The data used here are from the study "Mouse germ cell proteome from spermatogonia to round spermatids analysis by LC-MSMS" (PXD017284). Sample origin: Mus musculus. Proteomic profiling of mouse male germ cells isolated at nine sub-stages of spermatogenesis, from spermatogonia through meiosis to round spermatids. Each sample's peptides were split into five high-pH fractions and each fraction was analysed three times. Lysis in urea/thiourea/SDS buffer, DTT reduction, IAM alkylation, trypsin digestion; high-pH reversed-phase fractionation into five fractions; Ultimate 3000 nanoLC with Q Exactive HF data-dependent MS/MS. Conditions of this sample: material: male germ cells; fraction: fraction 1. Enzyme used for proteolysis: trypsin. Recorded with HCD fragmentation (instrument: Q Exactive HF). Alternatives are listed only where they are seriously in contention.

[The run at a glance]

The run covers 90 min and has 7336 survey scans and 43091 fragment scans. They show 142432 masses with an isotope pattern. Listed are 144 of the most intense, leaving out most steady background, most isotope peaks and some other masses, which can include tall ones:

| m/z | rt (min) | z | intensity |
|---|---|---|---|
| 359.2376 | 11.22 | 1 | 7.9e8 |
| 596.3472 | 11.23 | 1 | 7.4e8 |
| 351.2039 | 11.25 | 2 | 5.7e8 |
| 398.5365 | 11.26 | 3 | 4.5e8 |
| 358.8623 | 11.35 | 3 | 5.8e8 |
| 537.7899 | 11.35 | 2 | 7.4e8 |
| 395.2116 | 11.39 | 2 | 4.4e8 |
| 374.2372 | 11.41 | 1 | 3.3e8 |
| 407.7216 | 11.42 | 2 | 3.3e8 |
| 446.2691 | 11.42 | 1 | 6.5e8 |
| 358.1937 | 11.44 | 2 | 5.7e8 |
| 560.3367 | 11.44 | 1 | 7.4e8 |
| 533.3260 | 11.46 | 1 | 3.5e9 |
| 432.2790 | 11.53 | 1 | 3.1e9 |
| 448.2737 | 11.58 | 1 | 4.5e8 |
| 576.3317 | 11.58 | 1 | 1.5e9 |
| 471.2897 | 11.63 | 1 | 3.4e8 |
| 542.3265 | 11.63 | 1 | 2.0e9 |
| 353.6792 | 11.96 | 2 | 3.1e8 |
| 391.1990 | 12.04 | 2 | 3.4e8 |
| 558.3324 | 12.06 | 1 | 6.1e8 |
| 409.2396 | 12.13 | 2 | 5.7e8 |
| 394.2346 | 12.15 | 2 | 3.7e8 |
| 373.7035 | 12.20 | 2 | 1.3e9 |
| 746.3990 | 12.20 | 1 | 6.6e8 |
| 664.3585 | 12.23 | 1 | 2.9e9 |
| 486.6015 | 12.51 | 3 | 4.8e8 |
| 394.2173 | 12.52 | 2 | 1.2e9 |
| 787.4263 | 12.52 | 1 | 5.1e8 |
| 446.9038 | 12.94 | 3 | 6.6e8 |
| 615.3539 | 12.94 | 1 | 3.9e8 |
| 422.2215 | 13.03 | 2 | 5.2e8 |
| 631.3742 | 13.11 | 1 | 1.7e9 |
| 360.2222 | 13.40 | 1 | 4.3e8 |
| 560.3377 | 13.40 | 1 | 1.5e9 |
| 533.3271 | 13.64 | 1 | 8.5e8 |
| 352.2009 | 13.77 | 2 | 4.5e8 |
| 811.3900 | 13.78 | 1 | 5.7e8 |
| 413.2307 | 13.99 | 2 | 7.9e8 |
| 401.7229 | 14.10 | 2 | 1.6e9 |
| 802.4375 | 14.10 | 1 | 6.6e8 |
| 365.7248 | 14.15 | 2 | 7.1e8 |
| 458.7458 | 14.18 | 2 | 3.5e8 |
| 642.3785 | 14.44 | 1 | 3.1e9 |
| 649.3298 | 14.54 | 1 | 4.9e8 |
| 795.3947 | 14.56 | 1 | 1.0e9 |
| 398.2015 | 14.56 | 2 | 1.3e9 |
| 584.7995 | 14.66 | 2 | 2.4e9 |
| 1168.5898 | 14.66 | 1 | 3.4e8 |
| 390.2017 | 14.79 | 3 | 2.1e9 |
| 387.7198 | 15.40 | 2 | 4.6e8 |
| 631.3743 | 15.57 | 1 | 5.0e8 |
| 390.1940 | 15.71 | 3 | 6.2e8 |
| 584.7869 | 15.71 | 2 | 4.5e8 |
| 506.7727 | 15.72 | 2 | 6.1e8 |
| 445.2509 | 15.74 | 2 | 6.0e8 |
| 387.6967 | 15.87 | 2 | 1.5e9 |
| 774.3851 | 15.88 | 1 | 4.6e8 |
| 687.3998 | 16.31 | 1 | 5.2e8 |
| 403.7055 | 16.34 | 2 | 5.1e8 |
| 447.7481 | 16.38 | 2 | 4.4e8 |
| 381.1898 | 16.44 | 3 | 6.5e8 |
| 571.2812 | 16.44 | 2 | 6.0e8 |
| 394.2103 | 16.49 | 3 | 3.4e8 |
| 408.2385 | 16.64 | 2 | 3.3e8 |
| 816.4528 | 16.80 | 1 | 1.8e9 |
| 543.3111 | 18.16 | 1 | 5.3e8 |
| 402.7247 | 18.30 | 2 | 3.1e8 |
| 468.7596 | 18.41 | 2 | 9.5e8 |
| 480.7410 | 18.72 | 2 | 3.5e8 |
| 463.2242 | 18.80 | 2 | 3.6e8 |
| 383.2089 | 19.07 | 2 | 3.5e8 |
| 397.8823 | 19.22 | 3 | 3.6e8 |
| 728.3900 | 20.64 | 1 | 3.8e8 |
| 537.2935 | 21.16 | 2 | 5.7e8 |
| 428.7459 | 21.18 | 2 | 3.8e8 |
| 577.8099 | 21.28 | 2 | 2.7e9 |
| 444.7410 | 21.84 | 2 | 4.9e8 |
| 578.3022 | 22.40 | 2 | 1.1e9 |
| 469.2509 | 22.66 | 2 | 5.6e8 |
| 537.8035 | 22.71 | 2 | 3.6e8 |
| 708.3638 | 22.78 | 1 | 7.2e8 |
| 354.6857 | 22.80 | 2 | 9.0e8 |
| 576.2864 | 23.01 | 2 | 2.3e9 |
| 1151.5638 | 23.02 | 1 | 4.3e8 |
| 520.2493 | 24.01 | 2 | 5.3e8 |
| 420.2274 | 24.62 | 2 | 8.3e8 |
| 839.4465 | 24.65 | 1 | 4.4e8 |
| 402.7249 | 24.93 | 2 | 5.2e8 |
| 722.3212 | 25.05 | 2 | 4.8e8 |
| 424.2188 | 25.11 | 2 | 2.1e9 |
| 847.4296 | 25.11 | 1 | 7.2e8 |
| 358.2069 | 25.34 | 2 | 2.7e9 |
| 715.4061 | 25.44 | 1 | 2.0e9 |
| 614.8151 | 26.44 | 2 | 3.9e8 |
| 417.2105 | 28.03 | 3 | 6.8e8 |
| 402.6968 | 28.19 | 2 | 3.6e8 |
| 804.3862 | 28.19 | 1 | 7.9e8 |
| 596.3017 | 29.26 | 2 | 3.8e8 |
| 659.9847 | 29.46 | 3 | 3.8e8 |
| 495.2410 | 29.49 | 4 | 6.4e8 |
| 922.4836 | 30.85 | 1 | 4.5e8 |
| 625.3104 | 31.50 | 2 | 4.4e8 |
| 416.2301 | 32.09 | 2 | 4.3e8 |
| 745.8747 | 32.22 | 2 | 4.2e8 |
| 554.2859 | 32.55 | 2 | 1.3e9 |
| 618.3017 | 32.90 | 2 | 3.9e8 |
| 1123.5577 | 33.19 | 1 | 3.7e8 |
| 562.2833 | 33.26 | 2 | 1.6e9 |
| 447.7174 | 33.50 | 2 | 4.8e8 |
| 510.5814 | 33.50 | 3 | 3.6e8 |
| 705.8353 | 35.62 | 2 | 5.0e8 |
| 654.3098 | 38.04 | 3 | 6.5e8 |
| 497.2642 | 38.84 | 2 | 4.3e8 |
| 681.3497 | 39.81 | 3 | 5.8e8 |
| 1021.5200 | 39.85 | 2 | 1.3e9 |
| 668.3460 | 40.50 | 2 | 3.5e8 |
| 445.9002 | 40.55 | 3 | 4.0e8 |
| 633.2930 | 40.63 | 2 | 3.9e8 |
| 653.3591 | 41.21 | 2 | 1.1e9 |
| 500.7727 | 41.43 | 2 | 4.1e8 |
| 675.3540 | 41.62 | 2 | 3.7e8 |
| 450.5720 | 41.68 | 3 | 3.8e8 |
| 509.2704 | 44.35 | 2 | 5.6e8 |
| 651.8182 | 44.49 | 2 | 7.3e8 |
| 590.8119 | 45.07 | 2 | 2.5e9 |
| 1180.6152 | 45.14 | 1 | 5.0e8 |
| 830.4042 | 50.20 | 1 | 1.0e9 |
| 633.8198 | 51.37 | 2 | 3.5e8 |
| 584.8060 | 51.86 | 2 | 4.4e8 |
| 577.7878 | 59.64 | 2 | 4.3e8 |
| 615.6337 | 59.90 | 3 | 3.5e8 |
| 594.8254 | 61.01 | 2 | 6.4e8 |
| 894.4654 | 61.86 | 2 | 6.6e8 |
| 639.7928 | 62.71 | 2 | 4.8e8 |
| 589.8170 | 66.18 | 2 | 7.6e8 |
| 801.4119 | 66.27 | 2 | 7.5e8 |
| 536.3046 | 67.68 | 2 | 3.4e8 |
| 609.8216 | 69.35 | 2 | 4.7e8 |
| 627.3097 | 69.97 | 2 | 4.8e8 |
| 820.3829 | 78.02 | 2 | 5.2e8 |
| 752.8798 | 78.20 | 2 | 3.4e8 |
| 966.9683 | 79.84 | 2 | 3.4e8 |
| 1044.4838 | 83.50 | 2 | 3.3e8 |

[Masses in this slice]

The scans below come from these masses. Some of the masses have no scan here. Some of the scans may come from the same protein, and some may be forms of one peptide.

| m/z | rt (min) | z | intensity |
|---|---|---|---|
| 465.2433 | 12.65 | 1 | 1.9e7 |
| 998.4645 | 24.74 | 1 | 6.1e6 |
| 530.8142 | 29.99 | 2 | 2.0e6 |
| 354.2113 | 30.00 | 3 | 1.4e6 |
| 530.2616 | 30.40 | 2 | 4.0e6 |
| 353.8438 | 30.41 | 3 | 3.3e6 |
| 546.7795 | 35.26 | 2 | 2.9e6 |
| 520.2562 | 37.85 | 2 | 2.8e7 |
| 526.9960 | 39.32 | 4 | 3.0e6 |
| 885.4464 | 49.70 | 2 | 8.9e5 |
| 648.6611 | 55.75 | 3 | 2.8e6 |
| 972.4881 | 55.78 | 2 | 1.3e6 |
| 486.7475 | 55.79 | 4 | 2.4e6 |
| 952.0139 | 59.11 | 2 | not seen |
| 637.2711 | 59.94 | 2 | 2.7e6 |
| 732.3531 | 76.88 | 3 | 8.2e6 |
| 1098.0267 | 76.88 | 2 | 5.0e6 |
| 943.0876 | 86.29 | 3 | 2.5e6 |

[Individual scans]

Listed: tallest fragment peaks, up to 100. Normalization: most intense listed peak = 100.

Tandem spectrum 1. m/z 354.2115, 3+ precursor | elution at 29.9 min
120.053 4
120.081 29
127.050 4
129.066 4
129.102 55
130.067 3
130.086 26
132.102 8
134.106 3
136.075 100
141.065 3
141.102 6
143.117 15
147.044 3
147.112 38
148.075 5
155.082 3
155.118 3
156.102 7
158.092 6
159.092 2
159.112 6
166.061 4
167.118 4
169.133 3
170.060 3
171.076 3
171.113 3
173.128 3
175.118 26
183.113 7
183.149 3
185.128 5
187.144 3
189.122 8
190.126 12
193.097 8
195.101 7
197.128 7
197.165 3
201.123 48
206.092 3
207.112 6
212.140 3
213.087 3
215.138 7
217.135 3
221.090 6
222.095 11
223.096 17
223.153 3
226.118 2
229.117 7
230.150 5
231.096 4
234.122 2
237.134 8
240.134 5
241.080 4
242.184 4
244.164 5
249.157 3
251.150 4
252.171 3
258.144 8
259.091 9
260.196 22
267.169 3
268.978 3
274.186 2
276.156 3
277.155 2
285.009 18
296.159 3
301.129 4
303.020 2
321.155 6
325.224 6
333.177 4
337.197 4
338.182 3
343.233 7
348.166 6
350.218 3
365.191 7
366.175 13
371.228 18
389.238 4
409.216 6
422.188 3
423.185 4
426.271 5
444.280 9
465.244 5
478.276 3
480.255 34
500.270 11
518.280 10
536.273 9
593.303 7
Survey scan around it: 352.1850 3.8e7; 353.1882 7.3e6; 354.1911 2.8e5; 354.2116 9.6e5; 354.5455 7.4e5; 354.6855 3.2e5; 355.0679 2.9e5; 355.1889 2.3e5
Proposed peptide: TKLTVEELK
Confidence in the match: 99%
From: Lysine-specific demethylase 5A (Kdm5a, Q3UXZ9)
Assignments: y1-H2O (129.102), y1 (147.112), y1-NH3 (130.086), y2 (260.196), y3-H2O (371.228), y4-H2O (500.270), y4 (518.280), b4 (444.280), b3 (343.233), b3-H2O (325.224), b2 (230.150), b4-H2O (426.271), y2-H2O (242.184), y3 (389.238), b2-H2O (212.140)

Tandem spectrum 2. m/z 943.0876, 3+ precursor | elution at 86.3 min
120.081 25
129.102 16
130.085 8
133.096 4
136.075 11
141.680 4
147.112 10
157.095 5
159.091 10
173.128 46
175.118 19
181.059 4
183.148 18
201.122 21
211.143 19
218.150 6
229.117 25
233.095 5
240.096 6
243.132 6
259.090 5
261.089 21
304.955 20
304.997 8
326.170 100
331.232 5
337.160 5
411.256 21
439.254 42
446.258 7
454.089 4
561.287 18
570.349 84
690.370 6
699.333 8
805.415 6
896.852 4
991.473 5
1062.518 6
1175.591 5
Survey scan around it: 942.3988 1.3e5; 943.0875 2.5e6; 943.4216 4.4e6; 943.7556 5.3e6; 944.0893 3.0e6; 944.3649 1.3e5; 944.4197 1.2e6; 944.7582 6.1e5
Proposed peptide: no peptide assigned

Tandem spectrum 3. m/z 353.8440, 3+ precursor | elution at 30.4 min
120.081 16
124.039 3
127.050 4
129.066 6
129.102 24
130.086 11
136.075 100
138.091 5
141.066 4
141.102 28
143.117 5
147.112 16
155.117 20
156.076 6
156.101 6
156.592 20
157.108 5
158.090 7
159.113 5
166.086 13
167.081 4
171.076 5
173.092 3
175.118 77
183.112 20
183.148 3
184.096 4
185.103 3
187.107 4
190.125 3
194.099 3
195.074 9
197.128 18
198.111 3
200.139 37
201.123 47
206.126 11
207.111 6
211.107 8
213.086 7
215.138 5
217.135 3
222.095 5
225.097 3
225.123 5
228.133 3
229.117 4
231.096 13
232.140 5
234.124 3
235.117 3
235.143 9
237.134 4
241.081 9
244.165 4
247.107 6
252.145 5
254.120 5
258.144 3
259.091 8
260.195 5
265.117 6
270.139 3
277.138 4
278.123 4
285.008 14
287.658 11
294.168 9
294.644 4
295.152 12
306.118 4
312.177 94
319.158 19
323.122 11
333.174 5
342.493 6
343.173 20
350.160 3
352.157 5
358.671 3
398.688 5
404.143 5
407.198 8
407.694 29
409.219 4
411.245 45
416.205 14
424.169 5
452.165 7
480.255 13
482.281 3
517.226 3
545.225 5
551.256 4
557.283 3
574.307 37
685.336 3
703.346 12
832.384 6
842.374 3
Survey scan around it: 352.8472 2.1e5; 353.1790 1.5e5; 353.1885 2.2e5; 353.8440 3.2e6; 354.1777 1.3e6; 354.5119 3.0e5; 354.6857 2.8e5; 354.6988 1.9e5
Proposed peptide: NIEEYVHR
Confidence in the match: 99%
From: RNA helicase (Ddx43, D3Z6P9)
Assignments: imm(Y) (136.075), y2 (312.177), y1 (175.118), y3 (411.245), y4 (574.307), a2 (200.139), y6-H2O²⁺ (407.694), y5-H2O²⁺ (343.173), y2²⁺ (156.592), EE-CO internal (231.096), y5 (703.346), y2-NH3 (295.152), y4²⁺ (287.658), y3²⁺ (206.126), y2-H2O (294.168), EE-H2O internal (241.081), b2-NH3 (211.107), EE internal (259.091), y1-NH3 (158.090), y6 (832.384), y1-H2O (157.108), VH internal (237.134), y4-NH3 (557.283), y5-H2O (685.336), b2 (228.133)

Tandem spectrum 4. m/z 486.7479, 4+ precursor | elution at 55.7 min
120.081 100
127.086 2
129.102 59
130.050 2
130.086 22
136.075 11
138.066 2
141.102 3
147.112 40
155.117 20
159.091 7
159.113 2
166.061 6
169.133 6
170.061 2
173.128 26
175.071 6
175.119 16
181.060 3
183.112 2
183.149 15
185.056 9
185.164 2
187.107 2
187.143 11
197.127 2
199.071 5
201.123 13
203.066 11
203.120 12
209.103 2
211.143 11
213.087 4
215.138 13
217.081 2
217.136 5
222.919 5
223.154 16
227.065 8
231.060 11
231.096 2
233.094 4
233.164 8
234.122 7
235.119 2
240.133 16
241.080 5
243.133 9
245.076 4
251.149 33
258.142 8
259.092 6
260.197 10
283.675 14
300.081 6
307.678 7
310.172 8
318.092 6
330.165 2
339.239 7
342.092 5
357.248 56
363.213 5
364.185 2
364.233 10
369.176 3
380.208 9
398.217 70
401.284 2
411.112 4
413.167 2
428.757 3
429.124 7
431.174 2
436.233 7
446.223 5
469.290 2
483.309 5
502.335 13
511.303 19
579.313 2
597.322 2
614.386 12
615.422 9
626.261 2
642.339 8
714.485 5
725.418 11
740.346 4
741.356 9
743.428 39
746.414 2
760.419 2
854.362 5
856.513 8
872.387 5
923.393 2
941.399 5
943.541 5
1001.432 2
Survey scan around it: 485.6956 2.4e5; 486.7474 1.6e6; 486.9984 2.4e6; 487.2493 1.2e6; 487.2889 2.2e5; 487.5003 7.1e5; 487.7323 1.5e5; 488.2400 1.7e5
Proposed peptide: FLHIMEDDSIEEKPLK
Confidence in the match: 99%
From: Lysine-specific demethylase 5A (Kdm5a, Q3UXZ9)
Assignments: imm(F) (120.081), b3 (398.217), y1-H2O (129.102), y3 (357.248), y1 (147.112), y6 (743.428), LH internal (251.149), SI-CO internal (173.128), y1-NH3 (130.086), b4 (511.303), LH-CO internal (223.154), EK-H2O internal (240.133), PL-CO internal (183.149), SI internal (201.123), IE-CO internal (215.138), y5 (614.386), DD internal (231.060), y6-H2O (725.418), DS internal (203.066), PL internal (211.143), y2 (260.197), LHI internal (364.233), IE internal (243.133), b3-H2O (380.208), DS-H2O internal (185.056), b5 (642.339), ED-H2O internal (227.065), a2 (233.164), EK internal (258.142), y7 (856.513), y3-H2O (339.239), DDS internal (318.092), DS-CO internal (175.071), DDS-H2O internal (300.081), EE internal (259.092), y8 (943.541), y6-H2O²⁺ (363.213), EE-H2O internal (241.080), a4 (483.309), ED internal (245.076), y7²⁺ (428.757), SI-H2O internal (183.112), b8 (1001.432), ED-CO internal (217.081), SIE internal (330.165), DDSI internal (431.174), EE-CO internal (231.096)

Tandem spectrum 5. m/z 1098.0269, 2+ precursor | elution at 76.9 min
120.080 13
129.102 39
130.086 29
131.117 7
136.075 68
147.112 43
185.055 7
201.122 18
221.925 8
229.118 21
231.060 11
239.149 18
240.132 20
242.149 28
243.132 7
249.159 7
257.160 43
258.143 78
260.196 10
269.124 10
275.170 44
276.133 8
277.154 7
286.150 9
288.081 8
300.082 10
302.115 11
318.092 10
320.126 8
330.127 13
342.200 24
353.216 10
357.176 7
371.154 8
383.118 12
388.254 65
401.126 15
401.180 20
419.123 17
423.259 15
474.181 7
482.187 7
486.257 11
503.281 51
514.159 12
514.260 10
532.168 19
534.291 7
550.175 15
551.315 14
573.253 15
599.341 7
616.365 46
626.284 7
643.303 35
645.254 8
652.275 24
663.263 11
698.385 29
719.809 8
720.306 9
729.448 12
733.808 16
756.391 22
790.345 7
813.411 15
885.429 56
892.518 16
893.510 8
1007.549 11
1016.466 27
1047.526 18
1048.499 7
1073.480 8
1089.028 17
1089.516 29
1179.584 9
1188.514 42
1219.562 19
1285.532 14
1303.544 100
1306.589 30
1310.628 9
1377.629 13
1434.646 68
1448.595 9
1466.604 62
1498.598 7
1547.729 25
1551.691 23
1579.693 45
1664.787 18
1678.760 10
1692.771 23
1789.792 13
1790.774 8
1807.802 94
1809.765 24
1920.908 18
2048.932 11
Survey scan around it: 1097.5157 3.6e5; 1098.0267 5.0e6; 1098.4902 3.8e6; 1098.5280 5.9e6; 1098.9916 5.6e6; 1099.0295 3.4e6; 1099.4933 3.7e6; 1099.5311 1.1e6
Proposed peptide: ERDLELEMGDDYILDLQK
Confidence in the match: 99%
From: GTP-binding protein 4 (Gtpbp4, Q99ME9)
Assignments: b11 (1303.544), b15 (1807.802), y2-NH3 (258.143), imm(Y) (136.075), y3 (388.254), b12 (1466.604), b7 (885.429), y4 (503.281), y5 (616.365), b13 (1579.693), y2 (275.170), y2-H2O (257.160), y1 (147.112), b10 (1188.514), y1-H2O (129.102), b5 (643.303), y1-NH3 (130.086), precursor-NH3²⁺ (1089.516), LQ internal (242.149), b8 (1016.466), ILD internal (342.200), b11²⁺ (652.275), a13 (1551.691), b14 (1692.771), b6 (756.391), DL internal (229.118), b3 (401.180), a14 (1664.787), DL-CO internal (201.122), MGDD internal (419.123), precursor-H2O²⁺ (1089.028), b12²⁺ (733.808), y7 (892.518), b11-H2O (1285.532), b15-H2O (1789.792), y6 (729.448), y4-NH3 (486.257), b17 (2048.932), DD internal (231.060), b4 (514.260), b2-NH3 (269.124), y10 (1179.584), b12-H2O (1448.595), b2 (286.150), y11 (1310.628), b15-NH3 (1790.774), b9 (1073.480), GDD internal (288.081), b13²⁺ (790.345), y5-NH3 (599.341), YI internal (277.154), DLQ internal (357.176), YI-CO internal (249.159), LE internal (243.132)

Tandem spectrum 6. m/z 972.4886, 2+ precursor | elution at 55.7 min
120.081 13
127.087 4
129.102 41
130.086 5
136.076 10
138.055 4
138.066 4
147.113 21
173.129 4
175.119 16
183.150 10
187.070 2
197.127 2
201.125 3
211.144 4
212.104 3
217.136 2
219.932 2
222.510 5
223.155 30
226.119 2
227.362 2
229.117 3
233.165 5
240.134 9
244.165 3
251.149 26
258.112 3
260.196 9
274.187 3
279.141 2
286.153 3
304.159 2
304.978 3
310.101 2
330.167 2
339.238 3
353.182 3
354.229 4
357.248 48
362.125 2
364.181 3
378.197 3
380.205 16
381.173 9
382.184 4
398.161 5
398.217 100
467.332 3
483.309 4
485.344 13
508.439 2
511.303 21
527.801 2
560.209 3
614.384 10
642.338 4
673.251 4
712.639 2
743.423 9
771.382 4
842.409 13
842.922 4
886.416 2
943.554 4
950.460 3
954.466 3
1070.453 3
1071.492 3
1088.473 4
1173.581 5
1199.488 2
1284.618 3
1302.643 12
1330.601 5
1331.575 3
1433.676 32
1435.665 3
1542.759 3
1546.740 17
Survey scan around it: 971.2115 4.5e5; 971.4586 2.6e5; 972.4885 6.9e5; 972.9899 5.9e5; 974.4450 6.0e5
The same neutral mass as scan 4, in a different charge state and at about the same time. Shared peaks include that scan's b4, b5, y1, y2, y3, y5, y6 and y8.
Proposed peptide: FLHIMEDDSIEEKPLK
Confidence in the match: 99%
From: Lysine-specific demethylase 5A (Kdm5a, Q3UXZ9)
Assignments: b3 (398.217), y3 (357.248), y1-H2O (129.102), y12 (1433.676), LH-CO internal (223.155), LH internal (251.149), b4 (511.303), y1 (147.113), y13 (1546.740), b3-H2O (380.205), y4 (485.344), imm(F) (120.081), y14²⁺ (842.409), y11 (1302.643), PL-CO internal (183.150), y5 (614.384), y6 (743.423), y2 (260.196), y1-NH3 (130.086), b11 (1330.601), a2 (233.165), y10 (1173.581), b9 (1088.473), a4 (483.309), SI-CO internal (173.129), PL internal (211.144), y8 (943.554), b5 (642.338), b6 (771.382), y11-H2O (1284.618), y3-H2O (339.238), SI internal (201.125), b9-H2O (1070.453), y4-H2O (467.332), b7 (886.416), SIE internal (330.167)

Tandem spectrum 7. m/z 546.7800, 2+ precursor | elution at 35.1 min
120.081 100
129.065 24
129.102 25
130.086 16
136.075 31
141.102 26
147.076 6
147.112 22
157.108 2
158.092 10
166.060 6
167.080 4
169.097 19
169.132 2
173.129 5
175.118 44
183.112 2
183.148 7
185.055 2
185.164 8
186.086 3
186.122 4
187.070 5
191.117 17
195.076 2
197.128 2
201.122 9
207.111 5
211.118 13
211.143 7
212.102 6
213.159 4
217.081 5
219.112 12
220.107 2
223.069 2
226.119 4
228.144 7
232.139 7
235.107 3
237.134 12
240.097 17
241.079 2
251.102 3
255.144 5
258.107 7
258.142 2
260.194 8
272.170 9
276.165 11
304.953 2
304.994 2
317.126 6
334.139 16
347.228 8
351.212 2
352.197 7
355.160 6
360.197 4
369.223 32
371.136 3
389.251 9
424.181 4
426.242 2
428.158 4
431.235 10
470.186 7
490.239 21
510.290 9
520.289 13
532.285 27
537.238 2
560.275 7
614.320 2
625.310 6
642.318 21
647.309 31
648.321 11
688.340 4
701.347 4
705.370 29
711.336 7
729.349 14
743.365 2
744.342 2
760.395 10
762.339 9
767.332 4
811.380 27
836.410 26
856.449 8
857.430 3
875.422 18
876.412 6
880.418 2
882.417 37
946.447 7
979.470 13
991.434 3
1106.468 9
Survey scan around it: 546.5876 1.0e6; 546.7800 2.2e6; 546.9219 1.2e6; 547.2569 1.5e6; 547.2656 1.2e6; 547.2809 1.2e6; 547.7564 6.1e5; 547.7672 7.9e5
Proposed peptide: IPAGEDYSLK
Confidence in the match: 99%
From: Protein SGT1 homolog (Sugt1, Q9CX34)
Assignments: y8 (882.417), imm(Y) (136.075), y7 (811.380), y1-H2O (129.102), y1 (147.112), y9²⁺ (490.239), AGE-H2O internal (240.097), y1-NH3 (130.086), y9 (979.470), y4 (510.290), y2 (260.194), y3 (347.228), AGE internal (258.107), a2 (183.148), b2 (211.143), b9 (946.447), PAGED internal (470.186), PAGE internal (355.160), y5 (625.310), PAG internal (226.119)
Likely also present: ARPTTDSFDDYPPR/3 at m/z 546.59, with y1 (175.118), b2 (228.144), y2 (272.170), y3 (369.223), b4 (426.242), y4 (532.285), b6 (642.318), y5 (647.309), b7 (729.349), y6 (762.339), b8 (876.412), b10 (1106.468)

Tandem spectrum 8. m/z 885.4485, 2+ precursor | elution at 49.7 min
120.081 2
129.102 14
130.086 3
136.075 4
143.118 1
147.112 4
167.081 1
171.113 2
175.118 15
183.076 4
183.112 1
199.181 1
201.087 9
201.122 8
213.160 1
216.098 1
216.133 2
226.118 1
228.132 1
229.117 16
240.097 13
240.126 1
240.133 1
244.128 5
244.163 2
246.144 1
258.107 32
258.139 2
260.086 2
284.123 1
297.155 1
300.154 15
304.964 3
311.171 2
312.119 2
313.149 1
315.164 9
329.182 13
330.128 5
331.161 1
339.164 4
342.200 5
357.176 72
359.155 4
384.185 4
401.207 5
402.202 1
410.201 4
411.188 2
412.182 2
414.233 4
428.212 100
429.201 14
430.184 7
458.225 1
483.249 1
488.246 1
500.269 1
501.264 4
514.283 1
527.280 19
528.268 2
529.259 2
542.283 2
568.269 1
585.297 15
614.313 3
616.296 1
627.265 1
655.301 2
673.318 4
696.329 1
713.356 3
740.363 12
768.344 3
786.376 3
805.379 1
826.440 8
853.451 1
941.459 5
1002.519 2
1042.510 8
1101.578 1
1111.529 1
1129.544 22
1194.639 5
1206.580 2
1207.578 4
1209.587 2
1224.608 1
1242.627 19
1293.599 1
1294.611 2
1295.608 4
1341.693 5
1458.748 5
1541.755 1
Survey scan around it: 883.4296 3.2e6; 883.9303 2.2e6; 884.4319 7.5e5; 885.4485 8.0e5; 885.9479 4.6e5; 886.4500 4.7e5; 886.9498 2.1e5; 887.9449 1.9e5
Proposed peptide: VEAEVLSTDIQPSPER
Confidence in the match: 99%
From: Lysine-specific demethylase 5A (Kdm5a, Q3UXZ9)
Assignments: DIQ internal (357.176), y10 (1129.544), y11 (1242.627), b2 (229.117), y5 (585.297), y1 (175.118), b3 (300.154), b4 (429.201), a2 (201.122), y7 (826.440), y9 (1042.510), EAE internal (330.128), EVL internal (342.200), y3 (401.207), y12 (1341.693), y8 (941.459), y3-NH3 (384.185), QPSP internal (410.201), y6 (713.356), b5 (528.268), b4-H2O (411.188), EAE-H2O internal (312.119), y10-H2O (1111.529), y6-NH3 (696.329), y5-NH3 (568.269), QPS internal (313.149), y11-H2O (1224.608), TDIQ internal (458.225), a5 (500.269), y14 (1541.755), y4 (488.246)

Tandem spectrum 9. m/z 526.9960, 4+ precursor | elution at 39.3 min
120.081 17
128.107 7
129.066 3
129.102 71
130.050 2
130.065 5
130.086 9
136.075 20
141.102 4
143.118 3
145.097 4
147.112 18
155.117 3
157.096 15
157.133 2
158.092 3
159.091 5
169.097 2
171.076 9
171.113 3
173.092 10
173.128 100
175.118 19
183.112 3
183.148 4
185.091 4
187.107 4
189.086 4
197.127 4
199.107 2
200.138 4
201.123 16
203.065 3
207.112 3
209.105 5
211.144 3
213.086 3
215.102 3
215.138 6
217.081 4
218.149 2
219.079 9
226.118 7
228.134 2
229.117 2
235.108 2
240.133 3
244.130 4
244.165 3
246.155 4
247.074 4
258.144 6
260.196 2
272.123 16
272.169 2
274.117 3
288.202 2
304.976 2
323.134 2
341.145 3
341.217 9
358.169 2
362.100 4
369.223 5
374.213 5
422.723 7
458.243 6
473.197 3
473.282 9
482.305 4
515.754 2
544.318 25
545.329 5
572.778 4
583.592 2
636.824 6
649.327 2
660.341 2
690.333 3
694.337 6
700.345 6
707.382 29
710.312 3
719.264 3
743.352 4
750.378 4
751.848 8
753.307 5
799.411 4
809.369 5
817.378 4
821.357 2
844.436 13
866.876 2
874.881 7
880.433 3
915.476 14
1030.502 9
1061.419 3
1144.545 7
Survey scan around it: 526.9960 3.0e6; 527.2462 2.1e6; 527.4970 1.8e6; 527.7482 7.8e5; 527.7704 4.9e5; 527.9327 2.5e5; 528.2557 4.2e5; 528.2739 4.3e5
Proposed peptide: SLGVDMDDKNN[Deamidated]AHYAVQAR
Confidence in the match: 98%
From: GTP-binding protein 4 (Gtpbp4, Q99ME9)
Assignments: a2 (173.128), GV-CO internal (129.102), y6 (707.382), y5 (544.318), imm(Y) (136.075), y1 (175.118), GVD internal (272.123), b2 (201.123), GV internal (157.096), y8 (915.476), y7 (844.436), y9 (1030.502), DM-CO internal (219.079), y4 (473.282), y13²⁺ (751.848), y15²⁺ (874.881), y10 (1144.545), y7²⁺ (422.723), y11²⁺ (636.824), y12²⁺ (694.337), y8²⁺ (458.243), b3 (258.144), y3 (374.213), DM internal (247.074), VD-CO internal (187.107), y2 (246.155), y14²⁺ (817.378), y10²⁺ (572.778), DK internal (244.130), VQ-CO internal (200.138), DMD internal (362.100), LG-CO internal (143.118), DDKN internal (473.197), y1-NH3 (158.092), LG internal (171.113), VD internal (215.102), b2-H2O (183.112), YA-CO internal (207.112), b3-H2O (240.133), y15³⁺ (583.592), YA internal (235.108), DKN internal (358.169), VQ internal (228.134), y9²⁺ (515.754)

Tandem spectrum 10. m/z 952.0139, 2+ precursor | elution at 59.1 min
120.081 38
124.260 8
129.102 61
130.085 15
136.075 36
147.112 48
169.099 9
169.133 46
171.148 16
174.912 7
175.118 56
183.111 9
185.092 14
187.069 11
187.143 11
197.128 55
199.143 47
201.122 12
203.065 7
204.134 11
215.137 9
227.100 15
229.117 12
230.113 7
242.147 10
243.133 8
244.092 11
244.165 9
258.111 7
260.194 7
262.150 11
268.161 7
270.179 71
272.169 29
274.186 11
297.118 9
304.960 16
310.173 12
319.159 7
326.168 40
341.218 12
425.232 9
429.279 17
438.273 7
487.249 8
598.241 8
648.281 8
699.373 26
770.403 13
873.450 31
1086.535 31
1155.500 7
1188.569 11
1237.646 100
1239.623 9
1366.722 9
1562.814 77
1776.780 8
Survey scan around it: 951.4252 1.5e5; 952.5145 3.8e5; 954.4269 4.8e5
Proposed peptide: VVAAPVEPEQLAGPELQR
Confidence in the match: 99%
From: Peptide deformylase, mitochondrial (Pdf, S4R2K0)
Assignments: y11 (1237.646), y14 (1562.814), b3 (270.179), y1 (175.118), b2 (199.143), PVE internal (326.168), y6 (699.373), a2 (171.148), y7 (770.403), b4 (341.218), VAA internal (242.147), b5 (438.273)

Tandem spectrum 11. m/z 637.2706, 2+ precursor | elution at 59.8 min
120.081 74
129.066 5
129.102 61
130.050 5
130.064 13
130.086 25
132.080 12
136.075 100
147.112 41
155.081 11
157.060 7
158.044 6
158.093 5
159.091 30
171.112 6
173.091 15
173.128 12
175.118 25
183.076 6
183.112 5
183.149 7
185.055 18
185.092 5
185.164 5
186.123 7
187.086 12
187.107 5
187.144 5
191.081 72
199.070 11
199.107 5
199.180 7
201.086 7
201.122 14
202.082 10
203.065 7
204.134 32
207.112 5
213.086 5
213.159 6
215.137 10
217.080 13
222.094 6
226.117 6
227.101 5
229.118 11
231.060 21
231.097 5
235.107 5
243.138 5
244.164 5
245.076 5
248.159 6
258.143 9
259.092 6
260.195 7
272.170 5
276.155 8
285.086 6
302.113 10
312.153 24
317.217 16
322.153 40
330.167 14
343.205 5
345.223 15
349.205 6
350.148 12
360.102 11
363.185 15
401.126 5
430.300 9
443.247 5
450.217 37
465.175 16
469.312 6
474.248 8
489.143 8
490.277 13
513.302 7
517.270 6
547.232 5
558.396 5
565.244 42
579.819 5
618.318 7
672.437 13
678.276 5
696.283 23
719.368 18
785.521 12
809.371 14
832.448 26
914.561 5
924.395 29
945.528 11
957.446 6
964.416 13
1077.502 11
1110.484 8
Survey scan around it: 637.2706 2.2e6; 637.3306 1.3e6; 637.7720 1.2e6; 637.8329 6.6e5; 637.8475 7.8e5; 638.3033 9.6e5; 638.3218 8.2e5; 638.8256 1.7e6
Proposed peptide: YWDLMN[Deamidated]SSEK
Confidence in the match: 99%
From: GTP-binding protein 4 (Gtpbp4, Q99ME9)
Assignments: imm(Y) (136.075), y1-H2O (129.102), y5 (565.244), y1 (147.112), a2 (322.153), y4 (450.217), imm(W) (159.091), y8 (924.395), y1-NH3 (130.086), y6 (696.283), b3 (465.175), y3 (363.185), y7 (809.371), b2 (350.148), y2-H2O (258.143), y2 (276.155), y6-H2O (678.276), y5-H2O (547.232)

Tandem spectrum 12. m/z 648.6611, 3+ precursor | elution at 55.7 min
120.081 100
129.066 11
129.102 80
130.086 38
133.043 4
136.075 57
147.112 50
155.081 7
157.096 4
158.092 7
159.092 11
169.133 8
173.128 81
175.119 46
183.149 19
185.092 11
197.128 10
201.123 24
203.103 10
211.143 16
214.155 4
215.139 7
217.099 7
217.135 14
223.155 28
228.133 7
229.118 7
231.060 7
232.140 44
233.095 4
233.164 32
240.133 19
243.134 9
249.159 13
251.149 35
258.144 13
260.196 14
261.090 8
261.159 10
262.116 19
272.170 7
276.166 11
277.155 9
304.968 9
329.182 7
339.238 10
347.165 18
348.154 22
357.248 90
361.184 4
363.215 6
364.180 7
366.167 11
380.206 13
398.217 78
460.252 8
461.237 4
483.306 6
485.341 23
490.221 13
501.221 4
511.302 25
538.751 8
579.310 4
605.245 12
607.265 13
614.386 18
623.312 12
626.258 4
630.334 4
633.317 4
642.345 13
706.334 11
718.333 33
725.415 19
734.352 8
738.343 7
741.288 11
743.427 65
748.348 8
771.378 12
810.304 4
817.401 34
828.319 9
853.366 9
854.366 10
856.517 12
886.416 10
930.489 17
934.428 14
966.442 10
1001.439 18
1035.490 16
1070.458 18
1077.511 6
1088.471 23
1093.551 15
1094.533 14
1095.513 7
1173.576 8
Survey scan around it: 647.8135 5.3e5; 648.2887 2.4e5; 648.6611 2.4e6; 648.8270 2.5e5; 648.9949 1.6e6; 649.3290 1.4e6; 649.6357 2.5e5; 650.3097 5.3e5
Same neutral mass as scan 4, in a different charge state and at about the same time. Recurring here: that scan's b5, b8, y1, y2, y3, y5, y6 and y7.
Proposed peptide: FLHIMEDDSIEEKPLK
Confidence in the match: 99%
From: Lysine-specific demethylase 5A (Kdm5a, Q3UXZ9)
Assignments: imm(F) (120.081), y3 (357.248), y1-H2O (129.102), b3 (398.217), y6 (743.427), y1 (147.112), y1-NH3 (130.086), a2 (233.164), b4 (511.302), b9 (1088.471), y4 (485.341), y6-H2O (725.415), y5 (614.386), b8 (1001.439), b9-H2O (1070.458), y2 (260.196), b3-H2O (380.206), b5 (642.345), y7 (856.517), b6 (771.378), b2 (261.159), b7 (886.416), y3-H2O (339.238), y6-H2O²⁺ (363.215), a4 (483.306), b8²⁺ (501.221)

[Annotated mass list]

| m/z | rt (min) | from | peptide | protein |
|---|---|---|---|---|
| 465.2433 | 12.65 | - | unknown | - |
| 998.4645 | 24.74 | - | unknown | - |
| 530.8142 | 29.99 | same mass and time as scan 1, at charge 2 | TKLTVEELK | Kdm5a |
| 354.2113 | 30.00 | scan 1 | TKLTVEELK | Kdm5a |
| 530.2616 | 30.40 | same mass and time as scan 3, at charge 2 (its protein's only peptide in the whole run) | NIEEYVHR | Ddx43 (rests on one peptide) |
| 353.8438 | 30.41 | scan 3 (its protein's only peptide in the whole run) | NIEEYVHR | Ddx43 (rests on one peptide) |
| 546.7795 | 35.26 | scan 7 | IPAGEDYSLK | Sugt1 |
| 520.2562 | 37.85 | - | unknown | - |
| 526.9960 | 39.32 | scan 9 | SLGVDMDDKNN[Deamidated]AHYAVQAR | Gtpbp4 |
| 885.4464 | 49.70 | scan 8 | VEAEVLSTDIQPSPER | Kdm5a |
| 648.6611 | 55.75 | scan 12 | FLHIMEDDSIEEKPLK | Kdm5a |
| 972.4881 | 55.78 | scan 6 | FLHIMEDDSIEEKPLK | Kdm5a |
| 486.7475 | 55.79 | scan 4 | FLHIMEDDSIEEKPLK | Kdm5a |
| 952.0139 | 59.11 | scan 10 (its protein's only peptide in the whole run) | VVAAPVEPEQLAGPELQR | Pdf (rests on one peptide) |
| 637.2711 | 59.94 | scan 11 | YWDLMN[Deamidated]SSEK | Gtpbp4 |
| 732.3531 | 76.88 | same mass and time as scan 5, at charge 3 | ERDLELEMGDDYILDLQK | Gtpbp4 |
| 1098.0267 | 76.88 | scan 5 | ERDLELEMGDDYILDLQK | Gtpbp4 |
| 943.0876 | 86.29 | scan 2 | unknown | - |

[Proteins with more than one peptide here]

- Scans 1, 4, 6, 8 and 12: 3 peptides of Lysine-specific demethylase 5A (Kdm5a, Q3UXZ9). These scans cover residues 192-207, 819-827 and 1480-1495 of its 1690 residues.
- Scans 5, 9 and 11: 3 peptides of GTP-binding protein 4 (Gtpbp4, Q99ME9). These scans cover residues 398-425 and 526-544 of its 634 residues.